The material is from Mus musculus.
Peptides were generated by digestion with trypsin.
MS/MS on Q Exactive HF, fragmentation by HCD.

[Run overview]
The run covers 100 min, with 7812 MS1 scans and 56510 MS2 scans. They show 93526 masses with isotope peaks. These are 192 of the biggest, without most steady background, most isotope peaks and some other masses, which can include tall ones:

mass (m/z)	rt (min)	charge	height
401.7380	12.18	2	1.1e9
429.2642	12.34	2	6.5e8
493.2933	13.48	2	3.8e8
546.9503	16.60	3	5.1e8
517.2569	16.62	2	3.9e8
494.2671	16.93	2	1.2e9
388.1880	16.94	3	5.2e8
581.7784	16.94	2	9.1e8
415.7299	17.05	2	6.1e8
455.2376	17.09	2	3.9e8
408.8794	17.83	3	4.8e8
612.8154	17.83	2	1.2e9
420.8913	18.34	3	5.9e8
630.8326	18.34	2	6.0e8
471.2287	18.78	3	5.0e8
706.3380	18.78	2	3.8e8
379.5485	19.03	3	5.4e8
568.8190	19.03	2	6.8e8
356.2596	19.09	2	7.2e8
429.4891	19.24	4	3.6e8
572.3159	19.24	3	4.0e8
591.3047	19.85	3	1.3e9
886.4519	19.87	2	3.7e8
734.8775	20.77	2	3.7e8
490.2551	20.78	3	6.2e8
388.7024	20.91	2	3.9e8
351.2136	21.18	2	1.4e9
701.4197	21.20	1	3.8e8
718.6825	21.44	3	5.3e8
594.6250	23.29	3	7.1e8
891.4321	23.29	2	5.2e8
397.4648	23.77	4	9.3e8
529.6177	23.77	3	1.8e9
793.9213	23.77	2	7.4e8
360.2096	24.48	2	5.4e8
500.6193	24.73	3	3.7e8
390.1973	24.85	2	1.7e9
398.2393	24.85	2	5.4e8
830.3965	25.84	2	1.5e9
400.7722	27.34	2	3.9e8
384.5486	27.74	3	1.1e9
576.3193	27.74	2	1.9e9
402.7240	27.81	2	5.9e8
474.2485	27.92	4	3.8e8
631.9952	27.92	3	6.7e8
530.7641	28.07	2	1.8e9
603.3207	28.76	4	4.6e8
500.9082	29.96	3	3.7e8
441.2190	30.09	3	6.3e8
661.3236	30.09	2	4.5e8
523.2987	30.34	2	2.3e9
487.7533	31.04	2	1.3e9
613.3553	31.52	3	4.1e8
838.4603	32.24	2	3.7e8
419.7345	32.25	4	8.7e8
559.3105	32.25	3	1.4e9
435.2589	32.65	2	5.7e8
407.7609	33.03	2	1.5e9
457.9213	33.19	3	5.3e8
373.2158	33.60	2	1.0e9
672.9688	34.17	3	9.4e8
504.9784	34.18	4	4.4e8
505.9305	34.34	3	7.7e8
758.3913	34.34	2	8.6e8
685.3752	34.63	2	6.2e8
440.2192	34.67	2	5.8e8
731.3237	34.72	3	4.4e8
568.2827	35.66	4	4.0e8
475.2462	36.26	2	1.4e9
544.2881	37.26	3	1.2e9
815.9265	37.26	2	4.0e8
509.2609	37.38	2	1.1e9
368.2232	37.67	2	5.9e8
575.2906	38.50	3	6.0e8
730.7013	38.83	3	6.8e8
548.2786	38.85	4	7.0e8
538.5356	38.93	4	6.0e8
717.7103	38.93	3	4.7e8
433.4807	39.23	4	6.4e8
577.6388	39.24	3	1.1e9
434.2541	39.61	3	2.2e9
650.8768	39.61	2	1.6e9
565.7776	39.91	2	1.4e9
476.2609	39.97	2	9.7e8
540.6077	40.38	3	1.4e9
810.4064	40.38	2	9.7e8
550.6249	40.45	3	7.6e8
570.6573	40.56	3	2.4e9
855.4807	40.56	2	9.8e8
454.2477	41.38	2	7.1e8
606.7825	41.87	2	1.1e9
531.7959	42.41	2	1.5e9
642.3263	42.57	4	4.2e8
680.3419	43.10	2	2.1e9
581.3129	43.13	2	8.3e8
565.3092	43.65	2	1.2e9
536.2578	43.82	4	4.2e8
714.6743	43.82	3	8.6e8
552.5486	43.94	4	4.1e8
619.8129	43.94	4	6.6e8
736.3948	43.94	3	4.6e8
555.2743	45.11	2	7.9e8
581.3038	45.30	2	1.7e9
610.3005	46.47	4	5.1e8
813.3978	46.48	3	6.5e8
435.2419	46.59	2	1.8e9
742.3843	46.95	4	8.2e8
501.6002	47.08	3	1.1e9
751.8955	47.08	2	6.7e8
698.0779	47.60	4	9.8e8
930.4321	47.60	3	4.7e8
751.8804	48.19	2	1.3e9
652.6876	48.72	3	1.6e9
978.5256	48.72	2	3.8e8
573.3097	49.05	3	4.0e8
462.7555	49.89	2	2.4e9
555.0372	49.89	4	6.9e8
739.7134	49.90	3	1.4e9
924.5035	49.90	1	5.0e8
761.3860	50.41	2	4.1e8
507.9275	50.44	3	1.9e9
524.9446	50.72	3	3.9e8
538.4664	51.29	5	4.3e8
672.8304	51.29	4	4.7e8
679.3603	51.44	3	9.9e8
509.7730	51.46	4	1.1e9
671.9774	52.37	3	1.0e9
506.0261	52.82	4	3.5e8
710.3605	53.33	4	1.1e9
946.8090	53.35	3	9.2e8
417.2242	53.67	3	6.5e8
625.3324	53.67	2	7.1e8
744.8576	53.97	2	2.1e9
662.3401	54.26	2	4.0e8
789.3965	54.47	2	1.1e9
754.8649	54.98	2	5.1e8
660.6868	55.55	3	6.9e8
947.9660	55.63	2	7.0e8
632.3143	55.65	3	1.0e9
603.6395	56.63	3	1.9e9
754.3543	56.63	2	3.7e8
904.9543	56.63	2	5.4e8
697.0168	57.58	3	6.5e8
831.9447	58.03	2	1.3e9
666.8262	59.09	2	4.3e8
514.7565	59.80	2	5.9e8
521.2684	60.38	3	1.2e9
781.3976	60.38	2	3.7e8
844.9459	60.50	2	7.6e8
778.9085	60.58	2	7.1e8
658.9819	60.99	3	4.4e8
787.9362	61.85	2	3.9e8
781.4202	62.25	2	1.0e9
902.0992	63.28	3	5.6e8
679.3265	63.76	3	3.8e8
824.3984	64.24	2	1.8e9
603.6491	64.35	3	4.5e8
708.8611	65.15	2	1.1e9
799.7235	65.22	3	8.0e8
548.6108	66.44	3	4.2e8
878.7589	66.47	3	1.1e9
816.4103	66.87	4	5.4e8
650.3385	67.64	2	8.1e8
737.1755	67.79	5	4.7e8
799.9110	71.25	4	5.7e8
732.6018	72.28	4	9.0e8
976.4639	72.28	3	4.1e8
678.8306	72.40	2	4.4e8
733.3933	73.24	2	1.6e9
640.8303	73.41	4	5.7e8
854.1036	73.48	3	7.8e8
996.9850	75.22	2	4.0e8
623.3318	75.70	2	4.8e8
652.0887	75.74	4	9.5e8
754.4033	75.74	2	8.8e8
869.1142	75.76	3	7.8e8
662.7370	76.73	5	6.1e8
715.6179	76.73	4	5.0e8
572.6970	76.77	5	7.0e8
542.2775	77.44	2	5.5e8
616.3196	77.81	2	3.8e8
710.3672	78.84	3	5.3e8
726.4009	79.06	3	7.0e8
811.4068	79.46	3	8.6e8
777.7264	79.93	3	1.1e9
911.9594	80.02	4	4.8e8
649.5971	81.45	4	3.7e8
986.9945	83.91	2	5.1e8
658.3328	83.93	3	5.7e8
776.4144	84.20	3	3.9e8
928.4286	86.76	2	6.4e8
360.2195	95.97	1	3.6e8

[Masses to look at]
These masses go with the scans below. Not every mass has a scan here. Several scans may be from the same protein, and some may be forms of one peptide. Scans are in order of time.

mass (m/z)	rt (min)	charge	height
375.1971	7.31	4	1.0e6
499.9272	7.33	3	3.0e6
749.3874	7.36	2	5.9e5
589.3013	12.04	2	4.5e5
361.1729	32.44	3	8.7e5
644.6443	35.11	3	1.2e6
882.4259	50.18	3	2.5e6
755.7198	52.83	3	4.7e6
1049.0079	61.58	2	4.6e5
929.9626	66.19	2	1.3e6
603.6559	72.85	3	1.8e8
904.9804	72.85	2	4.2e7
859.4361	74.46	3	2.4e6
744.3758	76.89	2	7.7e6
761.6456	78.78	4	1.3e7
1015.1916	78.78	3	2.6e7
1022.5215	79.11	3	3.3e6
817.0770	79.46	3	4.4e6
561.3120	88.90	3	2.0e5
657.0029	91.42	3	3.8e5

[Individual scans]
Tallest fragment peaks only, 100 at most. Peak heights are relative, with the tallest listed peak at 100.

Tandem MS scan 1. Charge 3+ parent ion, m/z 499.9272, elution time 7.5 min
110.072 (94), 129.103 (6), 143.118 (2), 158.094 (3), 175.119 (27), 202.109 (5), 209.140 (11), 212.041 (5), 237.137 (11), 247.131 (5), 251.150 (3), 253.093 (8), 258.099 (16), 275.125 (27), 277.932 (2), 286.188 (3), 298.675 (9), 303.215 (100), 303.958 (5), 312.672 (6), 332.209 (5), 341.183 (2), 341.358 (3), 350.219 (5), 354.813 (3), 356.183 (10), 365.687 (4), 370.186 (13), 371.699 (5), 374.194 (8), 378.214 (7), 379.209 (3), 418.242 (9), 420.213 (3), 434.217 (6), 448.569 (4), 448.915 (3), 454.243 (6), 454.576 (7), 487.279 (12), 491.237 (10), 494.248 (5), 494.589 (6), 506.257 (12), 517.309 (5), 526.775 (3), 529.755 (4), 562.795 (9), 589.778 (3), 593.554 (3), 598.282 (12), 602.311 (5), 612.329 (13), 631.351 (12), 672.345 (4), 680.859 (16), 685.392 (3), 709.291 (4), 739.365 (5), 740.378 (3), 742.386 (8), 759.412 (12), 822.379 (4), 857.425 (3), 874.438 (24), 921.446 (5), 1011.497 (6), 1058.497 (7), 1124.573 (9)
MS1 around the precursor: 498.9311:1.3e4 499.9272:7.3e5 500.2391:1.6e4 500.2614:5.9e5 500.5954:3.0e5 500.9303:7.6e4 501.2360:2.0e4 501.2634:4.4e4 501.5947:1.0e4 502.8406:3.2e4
Peaks accounted for:
imm H 110.072
y1-NH3 158.094
y1 175.119
internal-HV-CO 209.140
internal-HV 237.137
a2 247.131
internal-LH 251.150
internal-HD 253.093
b2 275.125
y2-NH3 286.188
y2 303.215
b5++ 312.672
internal-HVL 350.219
b3-H2O 356.183
b6++ 370.186
y6-NH3++ 371.699
b3 374.194
y3 418.242
b7++ 434.217
y11+++ 454.243
y11+++ isotope 454.576
b4 487.279
b8++ 491.237
p-NH3+++ 494.248
y8++ 506.257
y4 517.309
y9++ 562.795
b10++ 598.282
y10++ 612.329
y5 631.351
y11-NH3++ 672.345
y11++ 680.859
b6 739.365
y6-NH3 742.386
y6 759.412
y7 874.438
y8 1011.497
y9 1124.573
Candidate: HHVLHDQNVDKR
ID confidence: 99%
Alternative assignments: -
Protein: 2-oxoglutarate dehydrogenase complex component E1 (Ogdh, Q60597)

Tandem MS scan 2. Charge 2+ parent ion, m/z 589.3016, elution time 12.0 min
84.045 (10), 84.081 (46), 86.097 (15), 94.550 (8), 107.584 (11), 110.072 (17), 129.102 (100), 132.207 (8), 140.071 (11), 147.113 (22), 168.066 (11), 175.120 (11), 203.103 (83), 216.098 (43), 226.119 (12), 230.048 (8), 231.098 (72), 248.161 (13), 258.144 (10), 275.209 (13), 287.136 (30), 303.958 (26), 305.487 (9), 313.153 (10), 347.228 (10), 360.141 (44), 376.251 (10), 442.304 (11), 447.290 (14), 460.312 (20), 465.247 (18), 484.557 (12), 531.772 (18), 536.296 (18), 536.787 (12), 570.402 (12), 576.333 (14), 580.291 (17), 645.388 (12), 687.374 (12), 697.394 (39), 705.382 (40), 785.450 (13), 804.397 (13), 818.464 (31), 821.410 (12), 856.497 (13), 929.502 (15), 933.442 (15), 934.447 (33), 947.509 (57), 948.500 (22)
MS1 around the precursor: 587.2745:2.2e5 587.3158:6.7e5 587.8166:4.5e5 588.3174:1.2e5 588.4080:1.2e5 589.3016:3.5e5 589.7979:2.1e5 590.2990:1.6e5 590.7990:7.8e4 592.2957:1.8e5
Peaks accounted for:
imm E-H2O 84.045
imm K-NH3 84.081
imm L/I 86.097
y1-H2O 129.102
y1 147.113
a2 203.103
b2 231.098
y2 275.209
b3 360.141
y3 376.251
y4 447.290
y8-H2O++ 465.247
y5 576.333
p-H2O++ 580.291
y6-H2O 687.374
y6 705.382
y7 818.464
y8-H2O 929.502
y8 947.509
Candidate: TEELEEATKK
ID confidence: 75%
Alternative assignments: another sequence or form (25%)

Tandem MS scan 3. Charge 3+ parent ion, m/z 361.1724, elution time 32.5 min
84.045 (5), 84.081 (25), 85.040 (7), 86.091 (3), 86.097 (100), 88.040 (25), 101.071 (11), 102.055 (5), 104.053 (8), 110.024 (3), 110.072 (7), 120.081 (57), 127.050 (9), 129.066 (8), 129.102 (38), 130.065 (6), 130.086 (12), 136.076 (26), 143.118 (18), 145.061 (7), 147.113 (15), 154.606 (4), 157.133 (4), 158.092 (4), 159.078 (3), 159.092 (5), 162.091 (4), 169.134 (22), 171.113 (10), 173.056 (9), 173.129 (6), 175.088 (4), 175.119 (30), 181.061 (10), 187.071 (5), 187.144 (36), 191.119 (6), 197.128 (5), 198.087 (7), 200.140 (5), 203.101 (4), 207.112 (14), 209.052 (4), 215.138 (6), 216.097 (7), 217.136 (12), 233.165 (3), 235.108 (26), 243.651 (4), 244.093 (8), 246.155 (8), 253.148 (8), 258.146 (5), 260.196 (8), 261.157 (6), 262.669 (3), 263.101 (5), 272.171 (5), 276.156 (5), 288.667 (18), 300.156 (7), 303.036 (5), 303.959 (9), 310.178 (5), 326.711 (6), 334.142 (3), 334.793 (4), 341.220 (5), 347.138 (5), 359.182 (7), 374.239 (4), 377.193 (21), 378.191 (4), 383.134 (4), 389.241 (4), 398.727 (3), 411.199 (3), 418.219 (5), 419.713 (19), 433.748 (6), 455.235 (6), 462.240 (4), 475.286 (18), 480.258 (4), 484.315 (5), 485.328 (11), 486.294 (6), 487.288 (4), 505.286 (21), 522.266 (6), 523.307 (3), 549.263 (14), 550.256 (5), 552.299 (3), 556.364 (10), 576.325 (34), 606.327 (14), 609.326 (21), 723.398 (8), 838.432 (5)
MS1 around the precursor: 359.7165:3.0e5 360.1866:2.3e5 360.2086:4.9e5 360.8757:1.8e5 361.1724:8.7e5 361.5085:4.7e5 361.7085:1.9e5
Peaks accounted for:
imm K-NH3 84.081
a1 88.040
imm F 120.081
a2 145.061
y1-NH3 158.092
imm W 159.092
b2 173.056
y1 175.119
a3 216.097
b3 244.093
y3++ 253.148
y4++ 288.667
internal-ADF 334.142
y2-H2O 359.182
y2 377.193
y6-NH3++ 411.199
y6++ 419.713
y7++ 455.235
y3 505.286
y4 576.325
y5 723.398
y6 838.432
Candidate: DGADFAKW(ox)R
ID confidence: 90%
Alternative assignments: -
Protein: Fructose-bisphosphate aldolase A (Aldoa, P05064) (or a close relative)

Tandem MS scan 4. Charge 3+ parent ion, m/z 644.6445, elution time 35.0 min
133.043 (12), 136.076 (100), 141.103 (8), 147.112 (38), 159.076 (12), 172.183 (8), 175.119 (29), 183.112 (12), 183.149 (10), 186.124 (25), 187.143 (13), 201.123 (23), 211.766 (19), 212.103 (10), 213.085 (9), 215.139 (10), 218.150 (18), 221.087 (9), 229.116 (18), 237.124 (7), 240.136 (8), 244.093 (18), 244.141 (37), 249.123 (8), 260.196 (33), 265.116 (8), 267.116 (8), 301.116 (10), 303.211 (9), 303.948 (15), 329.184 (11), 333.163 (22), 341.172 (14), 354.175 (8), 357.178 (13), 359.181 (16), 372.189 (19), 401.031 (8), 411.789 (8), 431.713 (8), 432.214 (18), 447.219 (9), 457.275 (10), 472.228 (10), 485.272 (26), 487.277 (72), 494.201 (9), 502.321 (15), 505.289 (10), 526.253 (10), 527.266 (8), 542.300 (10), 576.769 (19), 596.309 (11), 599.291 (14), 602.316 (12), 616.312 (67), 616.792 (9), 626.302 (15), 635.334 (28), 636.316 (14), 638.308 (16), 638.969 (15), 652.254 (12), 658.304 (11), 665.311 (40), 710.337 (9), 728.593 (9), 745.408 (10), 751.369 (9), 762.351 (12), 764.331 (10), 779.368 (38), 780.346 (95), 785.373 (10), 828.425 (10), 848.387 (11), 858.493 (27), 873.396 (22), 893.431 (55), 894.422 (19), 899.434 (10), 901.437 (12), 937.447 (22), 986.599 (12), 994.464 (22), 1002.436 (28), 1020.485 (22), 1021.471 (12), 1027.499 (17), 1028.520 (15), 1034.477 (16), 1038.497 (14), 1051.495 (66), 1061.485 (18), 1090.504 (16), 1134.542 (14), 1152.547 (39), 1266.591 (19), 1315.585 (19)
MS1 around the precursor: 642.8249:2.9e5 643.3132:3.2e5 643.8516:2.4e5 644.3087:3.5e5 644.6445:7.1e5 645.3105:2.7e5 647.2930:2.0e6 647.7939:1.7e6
Peaks accounted for: no assignments
Candidate: none found

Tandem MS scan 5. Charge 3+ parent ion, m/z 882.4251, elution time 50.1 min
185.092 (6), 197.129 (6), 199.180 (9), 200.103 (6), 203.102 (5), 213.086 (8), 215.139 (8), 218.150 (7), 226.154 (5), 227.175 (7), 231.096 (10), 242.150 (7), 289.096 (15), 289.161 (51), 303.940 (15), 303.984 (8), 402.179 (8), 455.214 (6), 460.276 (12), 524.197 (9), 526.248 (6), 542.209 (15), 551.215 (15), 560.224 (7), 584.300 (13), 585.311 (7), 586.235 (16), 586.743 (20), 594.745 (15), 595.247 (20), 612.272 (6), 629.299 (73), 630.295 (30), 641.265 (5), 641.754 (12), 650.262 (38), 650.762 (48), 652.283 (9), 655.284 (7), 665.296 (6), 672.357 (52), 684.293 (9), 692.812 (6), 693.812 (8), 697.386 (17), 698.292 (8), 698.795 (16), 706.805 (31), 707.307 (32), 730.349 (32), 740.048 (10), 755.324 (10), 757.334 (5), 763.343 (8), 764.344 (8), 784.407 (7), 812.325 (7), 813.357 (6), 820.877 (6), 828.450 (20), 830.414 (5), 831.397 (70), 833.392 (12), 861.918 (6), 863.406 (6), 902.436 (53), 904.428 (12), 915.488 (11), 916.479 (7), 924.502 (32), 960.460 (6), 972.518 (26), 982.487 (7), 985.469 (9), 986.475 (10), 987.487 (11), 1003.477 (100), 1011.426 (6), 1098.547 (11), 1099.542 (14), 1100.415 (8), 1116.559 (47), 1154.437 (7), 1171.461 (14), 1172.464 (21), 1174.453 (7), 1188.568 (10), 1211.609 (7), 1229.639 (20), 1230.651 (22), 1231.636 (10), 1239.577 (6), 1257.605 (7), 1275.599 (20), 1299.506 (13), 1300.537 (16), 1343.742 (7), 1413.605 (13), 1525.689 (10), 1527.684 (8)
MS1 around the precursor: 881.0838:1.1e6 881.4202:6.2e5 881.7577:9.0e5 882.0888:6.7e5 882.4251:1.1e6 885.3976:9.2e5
Peaks accounted for:
y2 218.150
y4 460.276
b5-H2O 542.209
b5 560.224
b11++ 629.299
b6-H2O 655.284
y6 672.357
b14-NH3++ 764.344
y8 828.450
y9 915.488
y10 972.518
b9-NH3 982.487
y21-NH3++ 1099.542
y12 1188.568
b11-H2O 1239.577
b11 1257.605
y13 1275.599
b14-NH3 1527.684
Candidate: EAETEIPKTQ(deam)EISSEGSGVPDLEAK
ID confidence: 85%
Alternative assignments: another sequence or form (15%)
Protein: EH domain-binding protein 1-like protein 1 (Ehbp1l1, Q99MS7)

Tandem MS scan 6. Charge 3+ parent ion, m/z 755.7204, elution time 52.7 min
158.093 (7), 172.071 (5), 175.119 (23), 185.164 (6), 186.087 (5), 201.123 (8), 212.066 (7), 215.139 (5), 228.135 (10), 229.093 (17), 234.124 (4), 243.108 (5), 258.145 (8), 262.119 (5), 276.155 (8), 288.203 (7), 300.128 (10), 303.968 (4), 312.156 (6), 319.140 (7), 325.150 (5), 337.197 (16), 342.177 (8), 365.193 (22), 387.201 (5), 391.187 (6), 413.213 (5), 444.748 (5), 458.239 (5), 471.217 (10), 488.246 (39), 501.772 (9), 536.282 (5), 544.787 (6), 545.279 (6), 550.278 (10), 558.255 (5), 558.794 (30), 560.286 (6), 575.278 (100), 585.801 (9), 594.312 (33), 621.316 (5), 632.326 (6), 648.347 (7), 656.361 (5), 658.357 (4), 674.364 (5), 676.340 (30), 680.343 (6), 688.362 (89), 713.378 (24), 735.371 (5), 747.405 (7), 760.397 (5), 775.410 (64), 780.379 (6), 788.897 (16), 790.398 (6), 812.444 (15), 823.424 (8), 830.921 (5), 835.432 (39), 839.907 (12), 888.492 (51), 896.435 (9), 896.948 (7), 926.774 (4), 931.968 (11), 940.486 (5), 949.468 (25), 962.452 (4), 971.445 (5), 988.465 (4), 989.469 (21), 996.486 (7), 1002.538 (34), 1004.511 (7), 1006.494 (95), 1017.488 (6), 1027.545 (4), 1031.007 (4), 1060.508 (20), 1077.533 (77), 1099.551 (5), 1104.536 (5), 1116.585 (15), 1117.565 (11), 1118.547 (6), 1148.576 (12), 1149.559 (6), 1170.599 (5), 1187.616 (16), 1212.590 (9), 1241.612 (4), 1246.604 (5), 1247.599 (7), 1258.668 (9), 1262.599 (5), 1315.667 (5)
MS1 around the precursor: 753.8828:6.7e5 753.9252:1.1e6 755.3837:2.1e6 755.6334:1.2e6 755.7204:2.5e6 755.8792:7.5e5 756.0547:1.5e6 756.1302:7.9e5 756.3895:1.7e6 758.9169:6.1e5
Peaks accounted for:
y1-NH3 158.093
internal-GN 172.071
y1 175.119
internal-NA 186.087
internal-IS 201.123
b3 228.135
internal-NN 229.093
internal-NF-CO 234.124
internal-AGN 243.108
internal-NF 262.119
internal-NNA 300.128
internal-PDV 312.156
internal-GNF 319.140
a4 337.197
internal-INN 342.177
b4 365.193
internal-INNA 413.213
b9++ 444.748
y4-NH3 471.217
y4 488.246
b10++ 501.772
b11-NH3++ 550.278
y5-NH3 558.255
b11++ 558.794
y5 575.278
b12-NH3++ 585.801
b12++ 594.312
b13-NH3++ 621.316
a7 648.347
b7 676.340
y6 688.362
b8 775.410
b16-NH3++ 780.379
b16++ 788.897
y7 835.432
b9 888.492
y8 949.468
y9-NH3 989.469
b10 1002.538
y9 1006.494
y10-NH3 1060.508
y10 1077.533
b11-NH3 1099.551
b11 1116.585
y11 1148.576
b12-NH3 1170.599
b12 1187.616
b14 1315.667
Candidate: VAGHPDVVINNAAGNFISPSER selected as M+1
ID confidence: 90%
Alternative assignments: -
Protein: 2,4-dienoyl-CoA reductase [(3E)-enoyl-CoA-producing], mitochondrial (Decr1, Q9CQ62)

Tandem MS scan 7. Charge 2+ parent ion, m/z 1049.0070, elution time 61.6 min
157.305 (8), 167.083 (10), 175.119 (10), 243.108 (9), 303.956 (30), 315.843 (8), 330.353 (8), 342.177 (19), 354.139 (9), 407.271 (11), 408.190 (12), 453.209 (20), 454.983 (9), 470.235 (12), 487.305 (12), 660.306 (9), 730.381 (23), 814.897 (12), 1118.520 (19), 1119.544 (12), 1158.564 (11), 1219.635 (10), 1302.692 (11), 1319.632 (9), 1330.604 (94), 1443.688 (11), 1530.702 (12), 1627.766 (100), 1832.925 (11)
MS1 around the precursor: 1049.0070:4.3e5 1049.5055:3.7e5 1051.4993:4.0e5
Peaks accounted for:
y1 175.119
internal-GNA 243.108
b4 342.177
b5-NH3 453.209
b5 470.235
y7 730.381
y10 1118.520
y12 1330.604
y13 1443.688
y14 1530.702
y15 1627.766
Candidate: VGNAQPSLPDC(cam)LDAGDLAQR
ID confidence: 90%
Alternative assignments: -
Protein: EH domain-binding protein 1-like protein 1 (Ehbp1l1, Q99MS7)

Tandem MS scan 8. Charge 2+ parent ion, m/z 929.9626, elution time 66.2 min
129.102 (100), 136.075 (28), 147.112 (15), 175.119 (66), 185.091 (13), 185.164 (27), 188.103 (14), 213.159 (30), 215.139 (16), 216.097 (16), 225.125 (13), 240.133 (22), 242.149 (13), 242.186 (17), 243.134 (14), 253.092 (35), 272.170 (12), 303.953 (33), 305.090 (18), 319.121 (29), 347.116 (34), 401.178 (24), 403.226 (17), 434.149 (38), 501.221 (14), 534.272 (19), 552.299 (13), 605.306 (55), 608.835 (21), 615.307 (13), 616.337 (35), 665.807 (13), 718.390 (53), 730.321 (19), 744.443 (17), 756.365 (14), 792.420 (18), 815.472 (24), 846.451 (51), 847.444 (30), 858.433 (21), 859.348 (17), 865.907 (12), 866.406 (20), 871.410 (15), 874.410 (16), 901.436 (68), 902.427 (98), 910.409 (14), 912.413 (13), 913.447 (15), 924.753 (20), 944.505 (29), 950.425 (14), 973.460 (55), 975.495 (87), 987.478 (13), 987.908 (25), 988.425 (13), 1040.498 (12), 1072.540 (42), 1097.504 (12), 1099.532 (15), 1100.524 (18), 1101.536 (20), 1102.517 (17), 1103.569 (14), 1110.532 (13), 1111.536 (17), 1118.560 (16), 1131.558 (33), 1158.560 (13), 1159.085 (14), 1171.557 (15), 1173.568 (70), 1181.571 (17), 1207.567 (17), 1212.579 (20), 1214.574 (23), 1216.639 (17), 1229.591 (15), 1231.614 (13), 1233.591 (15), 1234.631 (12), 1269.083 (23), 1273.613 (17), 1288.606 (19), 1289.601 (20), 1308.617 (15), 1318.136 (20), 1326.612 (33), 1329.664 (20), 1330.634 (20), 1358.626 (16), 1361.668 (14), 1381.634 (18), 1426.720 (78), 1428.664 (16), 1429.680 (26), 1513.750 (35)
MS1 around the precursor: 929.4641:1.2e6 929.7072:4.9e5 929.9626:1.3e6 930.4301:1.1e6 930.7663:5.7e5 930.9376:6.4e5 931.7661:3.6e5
Peaks accounted for: no assignments
Candidate: none found

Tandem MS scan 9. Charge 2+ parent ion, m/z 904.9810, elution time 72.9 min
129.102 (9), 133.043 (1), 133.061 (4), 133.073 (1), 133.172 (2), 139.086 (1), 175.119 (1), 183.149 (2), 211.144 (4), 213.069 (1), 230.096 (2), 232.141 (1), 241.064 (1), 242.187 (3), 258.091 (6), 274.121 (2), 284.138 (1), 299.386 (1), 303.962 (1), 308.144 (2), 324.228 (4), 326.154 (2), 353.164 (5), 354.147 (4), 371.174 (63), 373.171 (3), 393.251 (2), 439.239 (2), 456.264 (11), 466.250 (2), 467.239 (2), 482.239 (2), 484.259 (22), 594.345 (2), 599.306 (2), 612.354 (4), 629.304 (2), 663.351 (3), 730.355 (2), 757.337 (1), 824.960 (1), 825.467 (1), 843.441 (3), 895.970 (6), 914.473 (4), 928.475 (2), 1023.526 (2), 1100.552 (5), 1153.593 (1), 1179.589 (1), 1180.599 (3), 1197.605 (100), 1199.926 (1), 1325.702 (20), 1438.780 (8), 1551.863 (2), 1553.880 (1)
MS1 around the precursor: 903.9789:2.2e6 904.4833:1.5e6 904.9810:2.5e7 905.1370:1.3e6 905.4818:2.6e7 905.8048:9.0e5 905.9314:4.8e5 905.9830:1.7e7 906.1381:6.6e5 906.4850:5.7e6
Peaks accounted for:
a1 133.043
y1 175.119
internal-PL-CO 183.149
internal-PL 211.144
a2 230.096
y2 232.141
internal-LK 242.187
b2 258.091
internal-PW 284.138
internal-PLL 324.228
b3-H2O 353.164
b3 371.174
b7-H2O++ 439.239
a4 456.264
b4-H2O 466.250
y4 482.239
b4 484.259
b5-H2O 594.345
y10++ 599.306
b5 612.354
y5 629.304
y11++ 663.351
y6 730.355
y14++ 824.960
y14++ isotope 825.467
y7 843.441
p-H2O++ 895.970
y8 914.473
y9 1100.552
y10-H2O 1179.589
y10 1197.605
y11 1325.702
y12 1438.780
y13 1551.863
Candidate: C(cam)PLLKPWALTFSYGR
ID confidence: 99%
Alternative assignments: -
Protein: Fructose-bisphosphate aldolase A (Aldoa, P05064)

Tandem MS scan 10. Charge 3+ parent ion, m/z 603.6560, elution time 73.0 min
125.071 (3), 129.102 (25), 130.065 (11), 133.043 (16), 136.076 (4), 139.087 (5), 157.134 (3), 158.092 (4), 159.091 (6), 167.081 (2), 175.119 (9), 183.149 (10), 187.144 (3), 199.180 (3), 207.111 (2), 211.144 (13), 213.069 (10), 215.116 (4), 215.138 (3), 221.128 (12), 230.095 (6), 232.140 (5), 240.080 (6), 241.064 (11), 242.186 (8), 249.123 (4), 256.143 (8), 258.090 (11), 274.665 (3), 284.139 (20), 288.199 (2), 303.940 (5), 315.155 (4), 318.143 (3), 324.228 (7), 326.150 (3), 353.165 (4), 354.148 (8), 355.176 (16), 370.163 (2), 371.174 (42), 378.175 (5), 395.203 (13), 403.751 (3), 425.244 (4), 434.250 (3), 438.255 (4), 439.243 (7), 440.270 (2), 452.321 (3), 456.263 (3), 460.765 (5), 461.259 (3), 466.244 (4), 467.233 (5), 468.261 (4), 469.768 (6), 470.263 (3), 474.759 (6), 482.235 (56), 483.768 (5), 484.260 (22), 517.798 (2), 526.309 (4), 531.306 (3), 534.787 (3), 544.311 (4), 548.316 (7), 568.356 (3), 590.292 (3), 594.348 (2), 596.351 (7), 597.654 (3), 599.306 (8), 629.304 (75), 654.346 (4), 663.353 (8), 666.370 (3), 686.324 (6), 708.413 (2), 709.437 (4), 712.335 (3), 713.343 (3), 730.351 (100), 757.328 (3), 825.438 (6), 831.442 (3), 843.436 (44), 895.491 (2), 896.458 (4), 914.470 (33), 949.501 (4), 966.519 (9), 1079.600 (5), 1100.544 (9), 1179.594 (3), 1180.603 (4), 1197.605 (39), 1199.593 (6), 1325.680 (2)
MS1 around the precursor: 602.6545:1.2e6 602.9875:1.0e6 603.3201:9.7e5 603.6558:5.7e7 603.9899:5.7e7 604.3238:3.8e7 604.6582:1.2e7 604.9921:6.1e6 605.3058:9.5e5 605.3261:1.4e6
The same neutral mass as scan 9, in a different charge state and at about the same time. Recurring here: that scan's y5, y6, y7, y8, y9, y10, y10++ and y11++.
Peaks accounted for:
a1 133.043
imm Y 136.076
y1-NH3 158.092
imm W 159.091
y1 175.119
internal-PL-CO 183.149
internal-LT-CO 187.144
internal-PL 211.144
y2-NH3 215.116
internal-LT 215.138
internal-TF-CO 221.128
a2 230.095
y2 232.140
b2-H2O 240.080
internal-LK 242.186
internal-TF 249.123
internal-PW-CO 256.143
b2 258.090
internal-PW 284.139
y5++ 315.155
internal-PLL 324.228
b3-H2O 353.165
internal-PWA 355.176
b3 371.174
y3-NH3 378.175
y3 395.203
b7-H2O++ 439.243
internal-PLLK 452.321
a4 456.263
b4-H2O 466.244
internal-PWAL 468.261
b8-H2O++ 474.759
y4 482.235
b8++ 483.768
b4 484.260
b9-H2O++ 531.306
b5-H2O 594.348
p-H2O+++ 597.654
y10++ 599.306
y5 629.304
y11-H2O++ 654.346
y11++ 663.353
y6-H2O 712.335
y6 730.351
y7 843.436
b7 895.491
y8-H2O 896.458
y8 914.470
b8-NH3 949.501
b8 966.519
b9 1079.600
y9 1100.544
y10-H2O 1179.594
y10-H2O isotope 1180.603
y10 1197.605
Candidate: C(cam)PLLKPWALTFSYGR
ID confidence: 99%
Alternative assignments: -
Protein: Fructose-bisphosphate aldolase A (Aldoa, P05064)

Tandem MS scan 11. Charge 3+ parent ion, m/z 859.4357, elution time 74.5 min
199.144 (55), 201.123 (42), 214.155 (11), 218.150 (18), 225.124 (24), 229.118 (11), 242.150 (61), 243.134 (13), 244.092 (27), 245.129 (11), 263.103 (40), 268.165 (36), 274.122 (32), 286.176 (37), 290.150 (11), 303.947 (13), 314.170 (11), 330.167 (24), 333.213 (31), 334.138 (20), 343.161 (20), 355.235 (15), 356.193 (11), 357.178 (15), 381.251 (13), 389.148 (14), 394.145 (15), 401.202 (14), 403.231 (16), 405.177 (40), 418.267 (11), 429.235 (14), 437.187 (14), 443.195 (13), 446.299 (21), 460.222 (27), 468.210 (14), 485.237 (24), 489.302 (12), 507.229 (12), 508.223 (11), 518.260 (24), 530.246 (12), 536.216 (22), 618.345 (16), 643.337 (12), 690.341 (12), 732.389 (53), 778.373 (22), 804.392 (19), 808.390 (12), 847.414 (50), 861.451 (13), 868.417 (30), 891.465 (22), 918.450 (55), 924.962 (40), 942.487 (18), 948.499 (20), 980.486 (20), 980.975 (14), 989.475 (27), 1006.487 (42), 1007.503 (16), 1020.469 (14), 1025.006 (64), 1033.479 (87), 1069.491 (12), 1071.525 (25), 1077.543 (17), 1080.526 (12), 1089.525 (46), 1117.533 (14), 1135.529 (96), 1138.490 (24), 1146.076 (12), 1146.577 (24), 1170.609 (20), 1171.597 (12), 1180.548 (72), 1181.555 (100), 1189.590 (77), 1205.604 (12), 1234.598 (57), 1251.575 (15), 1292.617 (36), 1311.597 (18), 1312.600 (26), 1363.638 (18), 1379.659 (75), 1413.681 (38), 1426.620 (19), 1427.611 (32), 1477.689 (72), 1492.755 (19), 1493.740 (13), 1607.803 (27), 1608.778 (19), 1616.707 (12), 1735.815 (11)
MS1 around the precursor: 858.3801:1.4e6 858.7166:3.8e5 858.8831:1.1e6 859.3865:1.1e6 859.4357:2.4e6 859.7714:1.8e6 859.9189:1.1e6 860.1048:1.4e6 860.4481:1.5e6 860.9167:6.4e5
Peaks accounted for:
b2 199.144
y2-NH3 201.123
y2 218.150
b3-H2O 268.165
b3 286.176
internal-LEA 314.170
internal-SLE 330.167
internal-LQD 357.178
b4-H2O 381.251
internal-SLEA 401.202
y4 418.267
internal-VSLE 429.235
y5 489.302
y6 618.345
y13++ 690.341
y15++ 804.392
y16++ 868.417
y17++ 924.962
y9 948.499
y18-H2O++ 980.486
y18-NH3++ 980.975
y18++ 989.475
y19++ 1025.006
b20-NH3++ 1071.525
y10 1077.543
y20-H2O++ 1080.526
y20++ 1089.525
y21++ 1146.076
y21++ isotope 1146.577
y22++ 1189.590
y11 1205.604
y12 1292.617
y13 1379.659
y14 1492.755
y15 1607.803
y16 1735.815
Candidate: VVSLEAELQDISSQESKDEASLAK
ID confidence: 99%
Alternative assignments: -
Protein: Unconventional myosin-XVIIIa (Myo18a, A0A4Y5WWJ7)
Probable second peptide in the scan: AAFDMFDADGGGDISVK [z=2] - b3 290.150, y3 333.213, b4 405.177, y4 446.299, b5 536.216, y8 732.389, y9 847.414, y10 918.450, y11 1033.479, y12 1180.548, y13 1311.597, y14 1426.620

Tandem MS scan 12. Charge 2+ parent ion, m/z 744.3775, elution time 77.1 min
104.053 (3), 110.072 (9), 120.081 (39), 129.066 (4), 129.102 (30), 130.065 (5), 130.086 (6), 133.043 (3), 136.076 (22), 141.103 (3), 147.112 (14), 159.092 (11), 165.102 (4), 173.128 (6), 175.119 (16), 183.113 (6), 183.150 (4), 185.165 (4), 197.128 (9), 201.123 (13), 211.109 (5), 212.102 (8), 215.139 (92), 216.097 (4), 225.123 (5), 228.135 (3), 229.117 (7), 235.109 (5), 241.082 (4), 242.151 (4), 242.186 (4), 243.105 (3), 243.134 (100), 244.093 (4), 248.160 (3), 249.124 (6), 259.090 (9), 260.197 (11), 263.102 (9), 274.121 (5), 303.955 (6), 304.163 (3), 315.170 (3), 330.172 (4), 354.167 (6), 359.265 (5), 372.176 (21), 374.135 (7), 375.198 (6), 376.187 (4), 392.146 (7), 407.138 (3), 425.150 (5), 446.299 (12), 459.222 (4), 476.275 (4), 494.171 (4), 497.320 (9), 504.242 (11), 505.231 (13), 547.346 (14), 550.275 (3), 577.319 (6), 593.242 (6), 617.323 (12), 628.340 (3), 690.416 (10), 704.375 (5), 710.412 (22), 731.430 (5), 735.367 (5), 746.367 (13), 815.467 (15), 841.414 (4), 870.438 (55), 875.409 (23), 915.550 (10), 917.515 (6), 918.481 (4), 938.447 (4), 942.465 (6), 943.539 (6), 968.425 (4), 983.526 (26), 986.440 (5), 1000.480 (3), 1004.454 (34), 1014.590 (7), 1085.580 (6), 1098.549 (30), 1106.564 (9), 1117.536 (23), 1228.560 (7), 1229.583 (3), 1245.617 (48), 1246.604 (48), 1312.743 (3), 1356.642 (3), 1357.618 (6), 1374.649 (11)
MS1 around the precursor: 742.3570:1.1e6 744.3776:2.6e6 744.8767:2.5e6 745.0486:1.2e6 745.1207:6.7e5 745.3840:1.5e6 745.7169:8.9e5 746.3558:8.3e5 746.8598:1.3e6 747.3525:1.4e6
Peaks accounted for:
imm F 120.081
y1-H2O 129.102
y1-NH3 130.086
imm C(cam) 133.043
imm Y 136.076
y1 147.112
internal-DI-CO 201.123
a2 215.139
b2-H2O 225.123
internal-DI 229.117
internal-FD-CO 235.109
y2-H2O 242.186
b2 243.134
y2 260.197
internal-FD 263.102
internal-IC(cam) 274.121
y3 359.265
internal-EFD-H2O 374.135
internal-FDI 376.187
internal-EFD 392.146
internal-C(cam)YT-H2O 407.138
internal-C(cam)YT 425.150
y4 446.299
b4 505.231
y5 547.346
y6 710.412
p-H2O++ 735.367
y7 870.438
y8 983.526
y9 1098.549
b10 1228.560
y10 1245.617
y11-H2O 1356.642
y11-NH3 1357.618
y11 1374.649
Candidate: IEFDIC(cam)YTSVLK
ID confidence: 99%
Alternative assignments: -
Protein: Phosphoglycerate mutase 2 (Pgam2, O70250)
Probable second peptide in the scan: IEELEEEIEAER [z=2] - y1 175.119, y2 304.163, b3 372.176, y3 375.198, y4 504.242, y5 617.323, y6 746.367, y7 875.409, y8 1004.454, y9 1117.536

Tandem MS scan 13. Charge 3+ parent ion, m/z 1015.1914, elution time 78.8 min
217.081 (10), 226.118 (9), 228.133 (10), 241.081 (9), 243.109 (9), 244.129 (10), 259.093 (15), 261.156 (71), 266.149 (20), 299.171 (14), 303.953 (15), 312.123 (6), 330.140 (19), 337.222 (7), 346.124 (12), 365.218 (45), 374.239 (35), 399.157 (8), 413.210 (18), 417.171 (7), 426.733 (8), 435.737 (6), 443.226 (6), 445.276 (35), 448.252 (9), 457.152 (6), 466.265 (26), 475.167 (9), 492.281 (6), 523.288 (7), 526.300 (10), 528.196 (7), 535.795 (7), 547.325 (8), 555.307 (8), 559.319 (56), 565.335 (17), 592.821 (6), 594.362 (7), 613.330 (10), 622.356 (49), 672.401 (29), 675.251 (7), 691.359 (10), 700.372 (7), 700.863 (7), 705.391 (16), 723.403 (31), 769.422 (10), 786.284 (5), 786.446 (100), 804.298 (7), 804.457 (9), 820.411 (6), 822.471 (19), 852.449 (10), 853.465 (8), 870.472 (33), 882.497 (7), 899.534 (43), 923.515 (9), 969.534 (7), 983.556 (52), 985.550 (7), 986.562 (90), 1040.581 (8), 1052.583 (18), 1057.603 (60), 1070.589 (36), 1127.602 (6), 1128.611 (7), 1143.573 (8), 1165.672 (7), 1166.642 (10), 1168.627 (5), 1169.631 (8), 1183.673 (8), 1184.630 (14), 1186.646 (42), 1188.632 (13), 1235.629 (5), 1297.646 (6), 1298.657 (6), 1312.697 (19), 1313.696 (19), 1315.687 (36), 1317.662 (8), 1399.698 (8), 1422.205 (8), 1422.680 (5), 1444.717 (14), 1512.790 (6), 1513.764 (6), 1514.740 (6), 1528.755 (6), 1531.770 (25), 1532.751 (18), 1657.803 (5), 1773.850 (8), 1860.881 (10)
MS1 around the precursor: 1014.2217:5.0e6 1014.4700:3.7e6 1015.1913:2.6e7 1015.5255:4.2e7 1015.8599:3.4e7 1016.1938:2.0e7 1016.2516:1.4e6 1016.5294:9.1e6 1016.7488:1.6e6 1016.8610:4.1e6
Peaks accounted for:
internal-SE 217.081
internal-IN 228.133
internal-EE-H2O 241.081
internal-GGQ 243.109
y2-NH3 244.129
internal-EE 259.093
y2 261.156
internal-PPA 266.149
internal-LNA 299.171
internal-SGGQ 330.140
internal-SEE 346.124
internal-VPPA 365.218
y3 374.239
y4 445.276
b5-H2O 448.252
b5 466.265
internal-SEEE 475.167
internal-PPAVTG 523.288
b6-H2O 547.325
y5 559.319
b6 565.335
y6 672.401
b8-H2O 705.391
b8 723.403
y7-NH3 769.422
y7 786.446
b9-H2O 804.457
b9 822.471
y8-NH3 882.497
y8 899.534
b10 923.515
y9-NH3 969.534
y9 986.562
y10-NH3 1040.581
b11-H2O 1052.583
y10 1057.603
b11 1070.589
b12-H2O 1165.672
y11-H2O 1168.627
y11-NH3 1169.631
b12 1183.673
y11 1186.646
y12-NH3 1298.657
y12 1315.687
y28++ 1422.205
y13 1444.717
b16 1512.790
y14-H2O 1513.764
y14-NH3 1514.740
y14 1531.770
y17 1773.850
y18 1860.881
Candidate: TVPPAVTGVTFLSGGQSEEEASINLNAINK
ID confidence: 99%
Alternative assignments: -
Protein: Fructose-bisphosphate aldolase A (Aldoa, P05064)

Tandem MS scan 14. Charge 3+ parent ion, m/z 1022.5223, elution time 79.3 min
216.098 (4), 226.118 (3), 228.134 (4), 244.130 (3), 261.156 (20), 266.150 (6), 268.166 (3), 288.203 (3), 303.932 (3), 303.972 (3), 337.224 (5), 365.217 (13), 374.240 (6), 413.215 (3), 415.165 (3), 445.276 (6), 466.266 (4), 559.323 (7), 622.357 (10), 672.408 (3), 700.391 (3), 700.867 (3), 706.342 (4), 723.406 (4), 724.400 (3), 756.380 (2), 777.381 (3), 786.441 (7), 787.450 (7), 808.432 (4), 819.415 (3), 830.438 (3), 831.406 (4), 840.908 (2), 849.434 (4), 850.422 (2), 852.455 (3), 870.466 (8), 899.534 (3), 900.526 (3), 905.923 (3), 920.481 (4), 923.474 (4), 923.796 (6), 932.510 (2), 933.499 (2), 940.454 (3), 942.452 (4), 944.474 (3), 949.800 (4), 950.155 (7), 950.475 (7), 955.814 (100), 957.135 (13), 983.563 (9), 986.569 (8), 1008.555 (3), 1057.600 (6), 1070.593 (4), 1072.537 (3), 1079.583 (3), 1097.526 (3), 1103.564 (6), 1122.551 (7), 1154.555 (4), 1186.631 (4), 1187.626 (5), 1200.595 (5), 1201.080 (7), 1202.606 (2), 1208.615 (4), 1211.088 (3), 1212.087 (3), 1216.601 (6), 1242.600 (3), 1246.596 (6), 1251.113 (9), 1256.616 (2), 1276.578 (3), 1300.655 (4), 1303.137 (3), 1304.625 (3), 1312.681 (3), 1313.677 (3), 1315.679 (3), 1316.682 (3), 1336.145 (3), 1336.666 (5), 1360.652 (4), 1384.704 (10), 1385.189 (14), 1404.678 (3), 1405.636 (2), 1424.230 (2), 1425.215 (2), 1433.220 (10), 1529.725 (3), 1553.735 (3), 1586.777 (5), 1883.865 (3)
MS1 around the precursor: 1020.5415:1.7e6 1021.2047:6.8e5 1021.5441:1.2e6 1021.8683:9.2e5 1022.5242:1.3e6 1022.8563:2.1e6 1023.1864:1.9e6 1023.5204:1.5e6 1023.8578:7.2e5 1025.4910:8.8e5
Against scan 13, the neutral mass is about 21.99 Da heavier. The peaks in common include scan 13's y5, y6, y7, y8, y9, y10, y11 and y12. Shifted by that mass, divided by the ion's charge: that scan's y14 to 1553.735, y28++ to 1433.220.
Peaks accounted for:
y2-NH3 244.130
y2 261.156
internal-PPA 266.150
internal-PAV 268.166
internal-VPPA 365.217
y3 374.240
internal-NLNA 413.215
y4 445.276
b5 466.266
y5 559.323
y6 672.408
b8 723.406
y14++ 777.381
y7 786.441
y8 899.534
y28+++ 955.814
y9 986.569
y10 1057.600
b11 1070.593
y21++ 1122.551
y11 1186.631
y11 isotope 1187.626
y23++ 1200.595
y24-NH3++ 1242.600
y24++ 1251.113
y25++ 1300.655
y12 1315.679
y12 isotope 1316.682
y26++ 1336.145
y27++ 1384.704
y28-H2O++ 1424.230
y28++ 1433.220
y14 1553.735
Candidate: TVPPAVTGVTFLSGGQSEEEASINLNAINK plus a sodium ion in place of a proton (+21.982 Da), site not determined
ID confidence: 90%
Alternative assignments: -
Protein: Fructose-bisphosphate aldolase A (Aldoa, P05064)

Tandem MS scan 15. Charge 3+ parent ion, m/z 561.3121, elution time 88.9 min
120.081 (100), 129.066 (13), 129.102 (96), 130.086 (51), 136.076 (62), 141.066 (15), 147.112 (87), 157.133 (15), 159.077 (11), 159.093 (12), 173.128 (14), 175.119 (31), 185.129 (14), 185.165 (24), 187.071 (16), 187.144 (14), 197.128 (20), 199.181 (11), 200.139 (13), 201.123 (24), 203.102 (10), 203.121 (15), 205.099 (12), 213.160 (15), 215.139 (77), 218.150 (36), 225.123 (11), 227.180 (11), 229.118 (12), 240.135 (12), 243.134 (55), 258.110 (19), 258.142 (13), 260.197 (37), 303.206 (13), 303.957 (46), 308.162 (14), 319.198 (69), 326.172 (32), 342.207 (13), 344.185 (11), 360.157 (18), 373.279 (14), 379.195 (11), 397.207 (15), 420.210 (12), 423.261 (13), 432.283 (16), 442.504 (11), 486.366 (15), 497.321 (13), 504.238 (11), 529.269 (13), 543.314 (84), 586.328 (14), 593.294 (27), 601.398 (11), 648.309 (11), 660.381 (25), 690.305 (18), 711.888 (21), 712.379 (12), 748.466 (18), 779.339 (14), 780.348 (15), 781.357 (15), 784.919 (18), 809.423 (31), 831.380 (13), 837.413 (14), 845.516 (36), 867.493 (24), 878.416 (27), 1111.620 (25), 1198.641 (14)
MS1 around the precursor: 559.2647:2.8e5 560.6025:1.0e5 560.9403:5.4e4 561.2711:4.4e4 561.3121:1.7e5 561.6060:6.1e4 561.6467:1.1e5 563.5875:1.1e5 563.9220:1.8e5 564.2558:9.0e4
Peaks accounted for: no assignments
Candidate: unassigned

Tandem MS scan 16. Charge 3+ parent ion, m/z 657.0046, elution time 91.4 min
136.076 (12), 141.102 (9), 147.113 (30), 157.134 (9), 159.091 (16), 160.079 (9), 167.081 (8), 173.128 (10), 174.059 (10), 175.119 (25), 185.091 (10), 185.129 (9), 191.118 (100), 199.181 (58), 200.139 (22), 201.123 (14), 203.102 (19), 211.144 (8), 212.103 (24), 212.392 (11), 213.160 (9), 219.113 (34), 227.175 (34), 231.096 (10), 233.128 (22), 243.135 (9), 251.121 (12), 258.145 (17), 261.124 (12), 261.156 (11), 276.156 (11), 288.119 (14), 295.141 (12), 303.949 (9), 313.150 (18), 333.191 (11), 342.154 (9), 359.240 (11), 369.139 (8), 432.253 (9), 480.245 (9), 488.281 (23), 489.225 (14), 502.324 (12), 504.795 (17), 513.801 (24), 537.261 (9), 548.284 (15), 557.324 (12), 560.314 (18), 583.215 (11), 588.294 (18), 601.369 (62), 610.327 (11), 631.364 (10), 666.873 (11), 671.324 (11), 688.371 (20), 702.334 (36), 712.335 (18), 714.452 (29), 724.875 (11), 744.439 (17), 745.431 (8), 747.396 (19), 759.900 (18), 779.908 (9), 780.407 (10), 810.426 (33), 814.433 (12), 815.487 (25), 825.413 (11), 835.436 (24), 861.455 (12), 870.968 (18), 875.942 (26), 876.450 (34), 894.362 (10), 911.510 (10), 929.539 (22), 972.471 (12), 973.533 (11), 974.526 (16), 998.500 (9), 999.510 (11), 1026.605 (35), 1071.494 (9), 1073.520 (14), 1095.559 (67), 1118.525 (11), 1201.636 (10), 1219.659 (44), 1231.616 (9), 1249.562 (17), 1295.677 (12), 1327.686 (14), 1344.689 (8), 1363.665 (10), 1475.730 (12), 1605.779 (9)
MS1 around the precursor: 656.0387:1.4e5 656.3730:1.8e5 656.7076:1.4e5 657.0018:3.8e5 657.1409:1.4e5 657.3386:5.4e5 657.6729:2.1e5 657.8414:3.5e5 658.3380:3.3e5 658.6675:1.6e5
Peaks accounted for:
y1 147.113
a2 191.118
b2 219.113
y2-H2O 258.145
y2 276.156
internal-TAD 288.119
y4 502.324
y10++ 610.327
y5 631.364
y11++ 666.873
y6 744.439
y13++ 759.900
y14++ 810.426
y15++ 875.942
y15++ isotope 876.450
y10-H2O 1201.636
y10 1219.659
Candidate: AFMTADLPNELIELLEK plus a sodium ion in place of a proton (+21.982 Da), site not determined
ID confidence: 90%
Alternative assignments: -
Protein: Clathrin heavy chain 1 (Cltc, Q68FD5)

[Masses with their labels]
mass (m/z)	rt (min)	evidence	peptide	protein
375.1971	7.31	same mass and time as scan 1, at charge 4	HHVLHDQNVDKR	Ogdh
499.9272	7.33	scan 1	HHVLHDQNVDKR	Ogdh
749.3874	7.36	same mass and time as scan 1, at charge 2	HHVLHDQNVDKR	Ogdh
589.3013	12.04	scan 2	TEELEEATKK (uncertain)	-
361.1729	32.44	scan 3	DGADFAKW(ox)R	Aldoa (or a close relative)
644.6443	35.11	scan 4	not assigned	-
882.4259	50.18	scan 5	EAETEIPKTQ(deam)EISSEGSGVPDLEAK	Ehbp1l1
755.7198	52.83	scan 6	VAGHPDVVINNAAGNFISPSER selected as M+1	Decr1
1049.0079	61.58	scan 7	VGNAQPSLPDC(cam)LDAGDLAQR	Ehbp1l1
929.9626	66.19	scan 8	not assigned	-
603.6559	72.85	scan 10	C(cam)PLLKPWALTFSYGR	Aldoa
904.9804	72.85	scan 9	C(cam)PLLKPWALTFSYGR	Aldoa
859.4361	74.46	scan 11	VVSLEAELQDISSQESKDEASLAK	Myo18a
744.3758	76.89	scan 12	IEFDIC(cam)YTSVLK	Pgam2
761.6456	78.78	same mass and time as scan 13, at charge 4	TVPPAVTGVTFLSGGQSEEEASINLNAINK	Aldoa
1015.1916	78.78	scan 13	TVPPAVTGVTFLSGGQSEEEASINLNAINK	Aldoa
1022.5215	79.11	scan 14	TVPPAVTGVTFLSGGQSEEEASINLNAINK + a sodium ion in place of a proton (+21.982 Da) (site open)	Aldoa
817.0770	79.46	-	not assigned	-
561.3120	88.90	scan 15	not assigned	-
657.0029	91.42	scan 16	AFMTADLPNELIELLEK with a sodium ion in place of a proton (+21.982 Da); the site is not settled	Cltc

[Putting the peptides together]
- Scans 3, 9, 10, 13 and 14: 3 peptides of Fructose-bisphosphate aldolase A (Aldoa, P05064). These scans cover residues 141-149 and 260-304 of its 364 residues. 1 of the peptides could also come from a close relative.
- Scans 5 and 7: 2 peptides of EH domain-binding protein 1-like protein 1 (Ehbp1l1, Q99MS7). These scans cover residues 923-947 and 1336-1355 of its 1716 residues.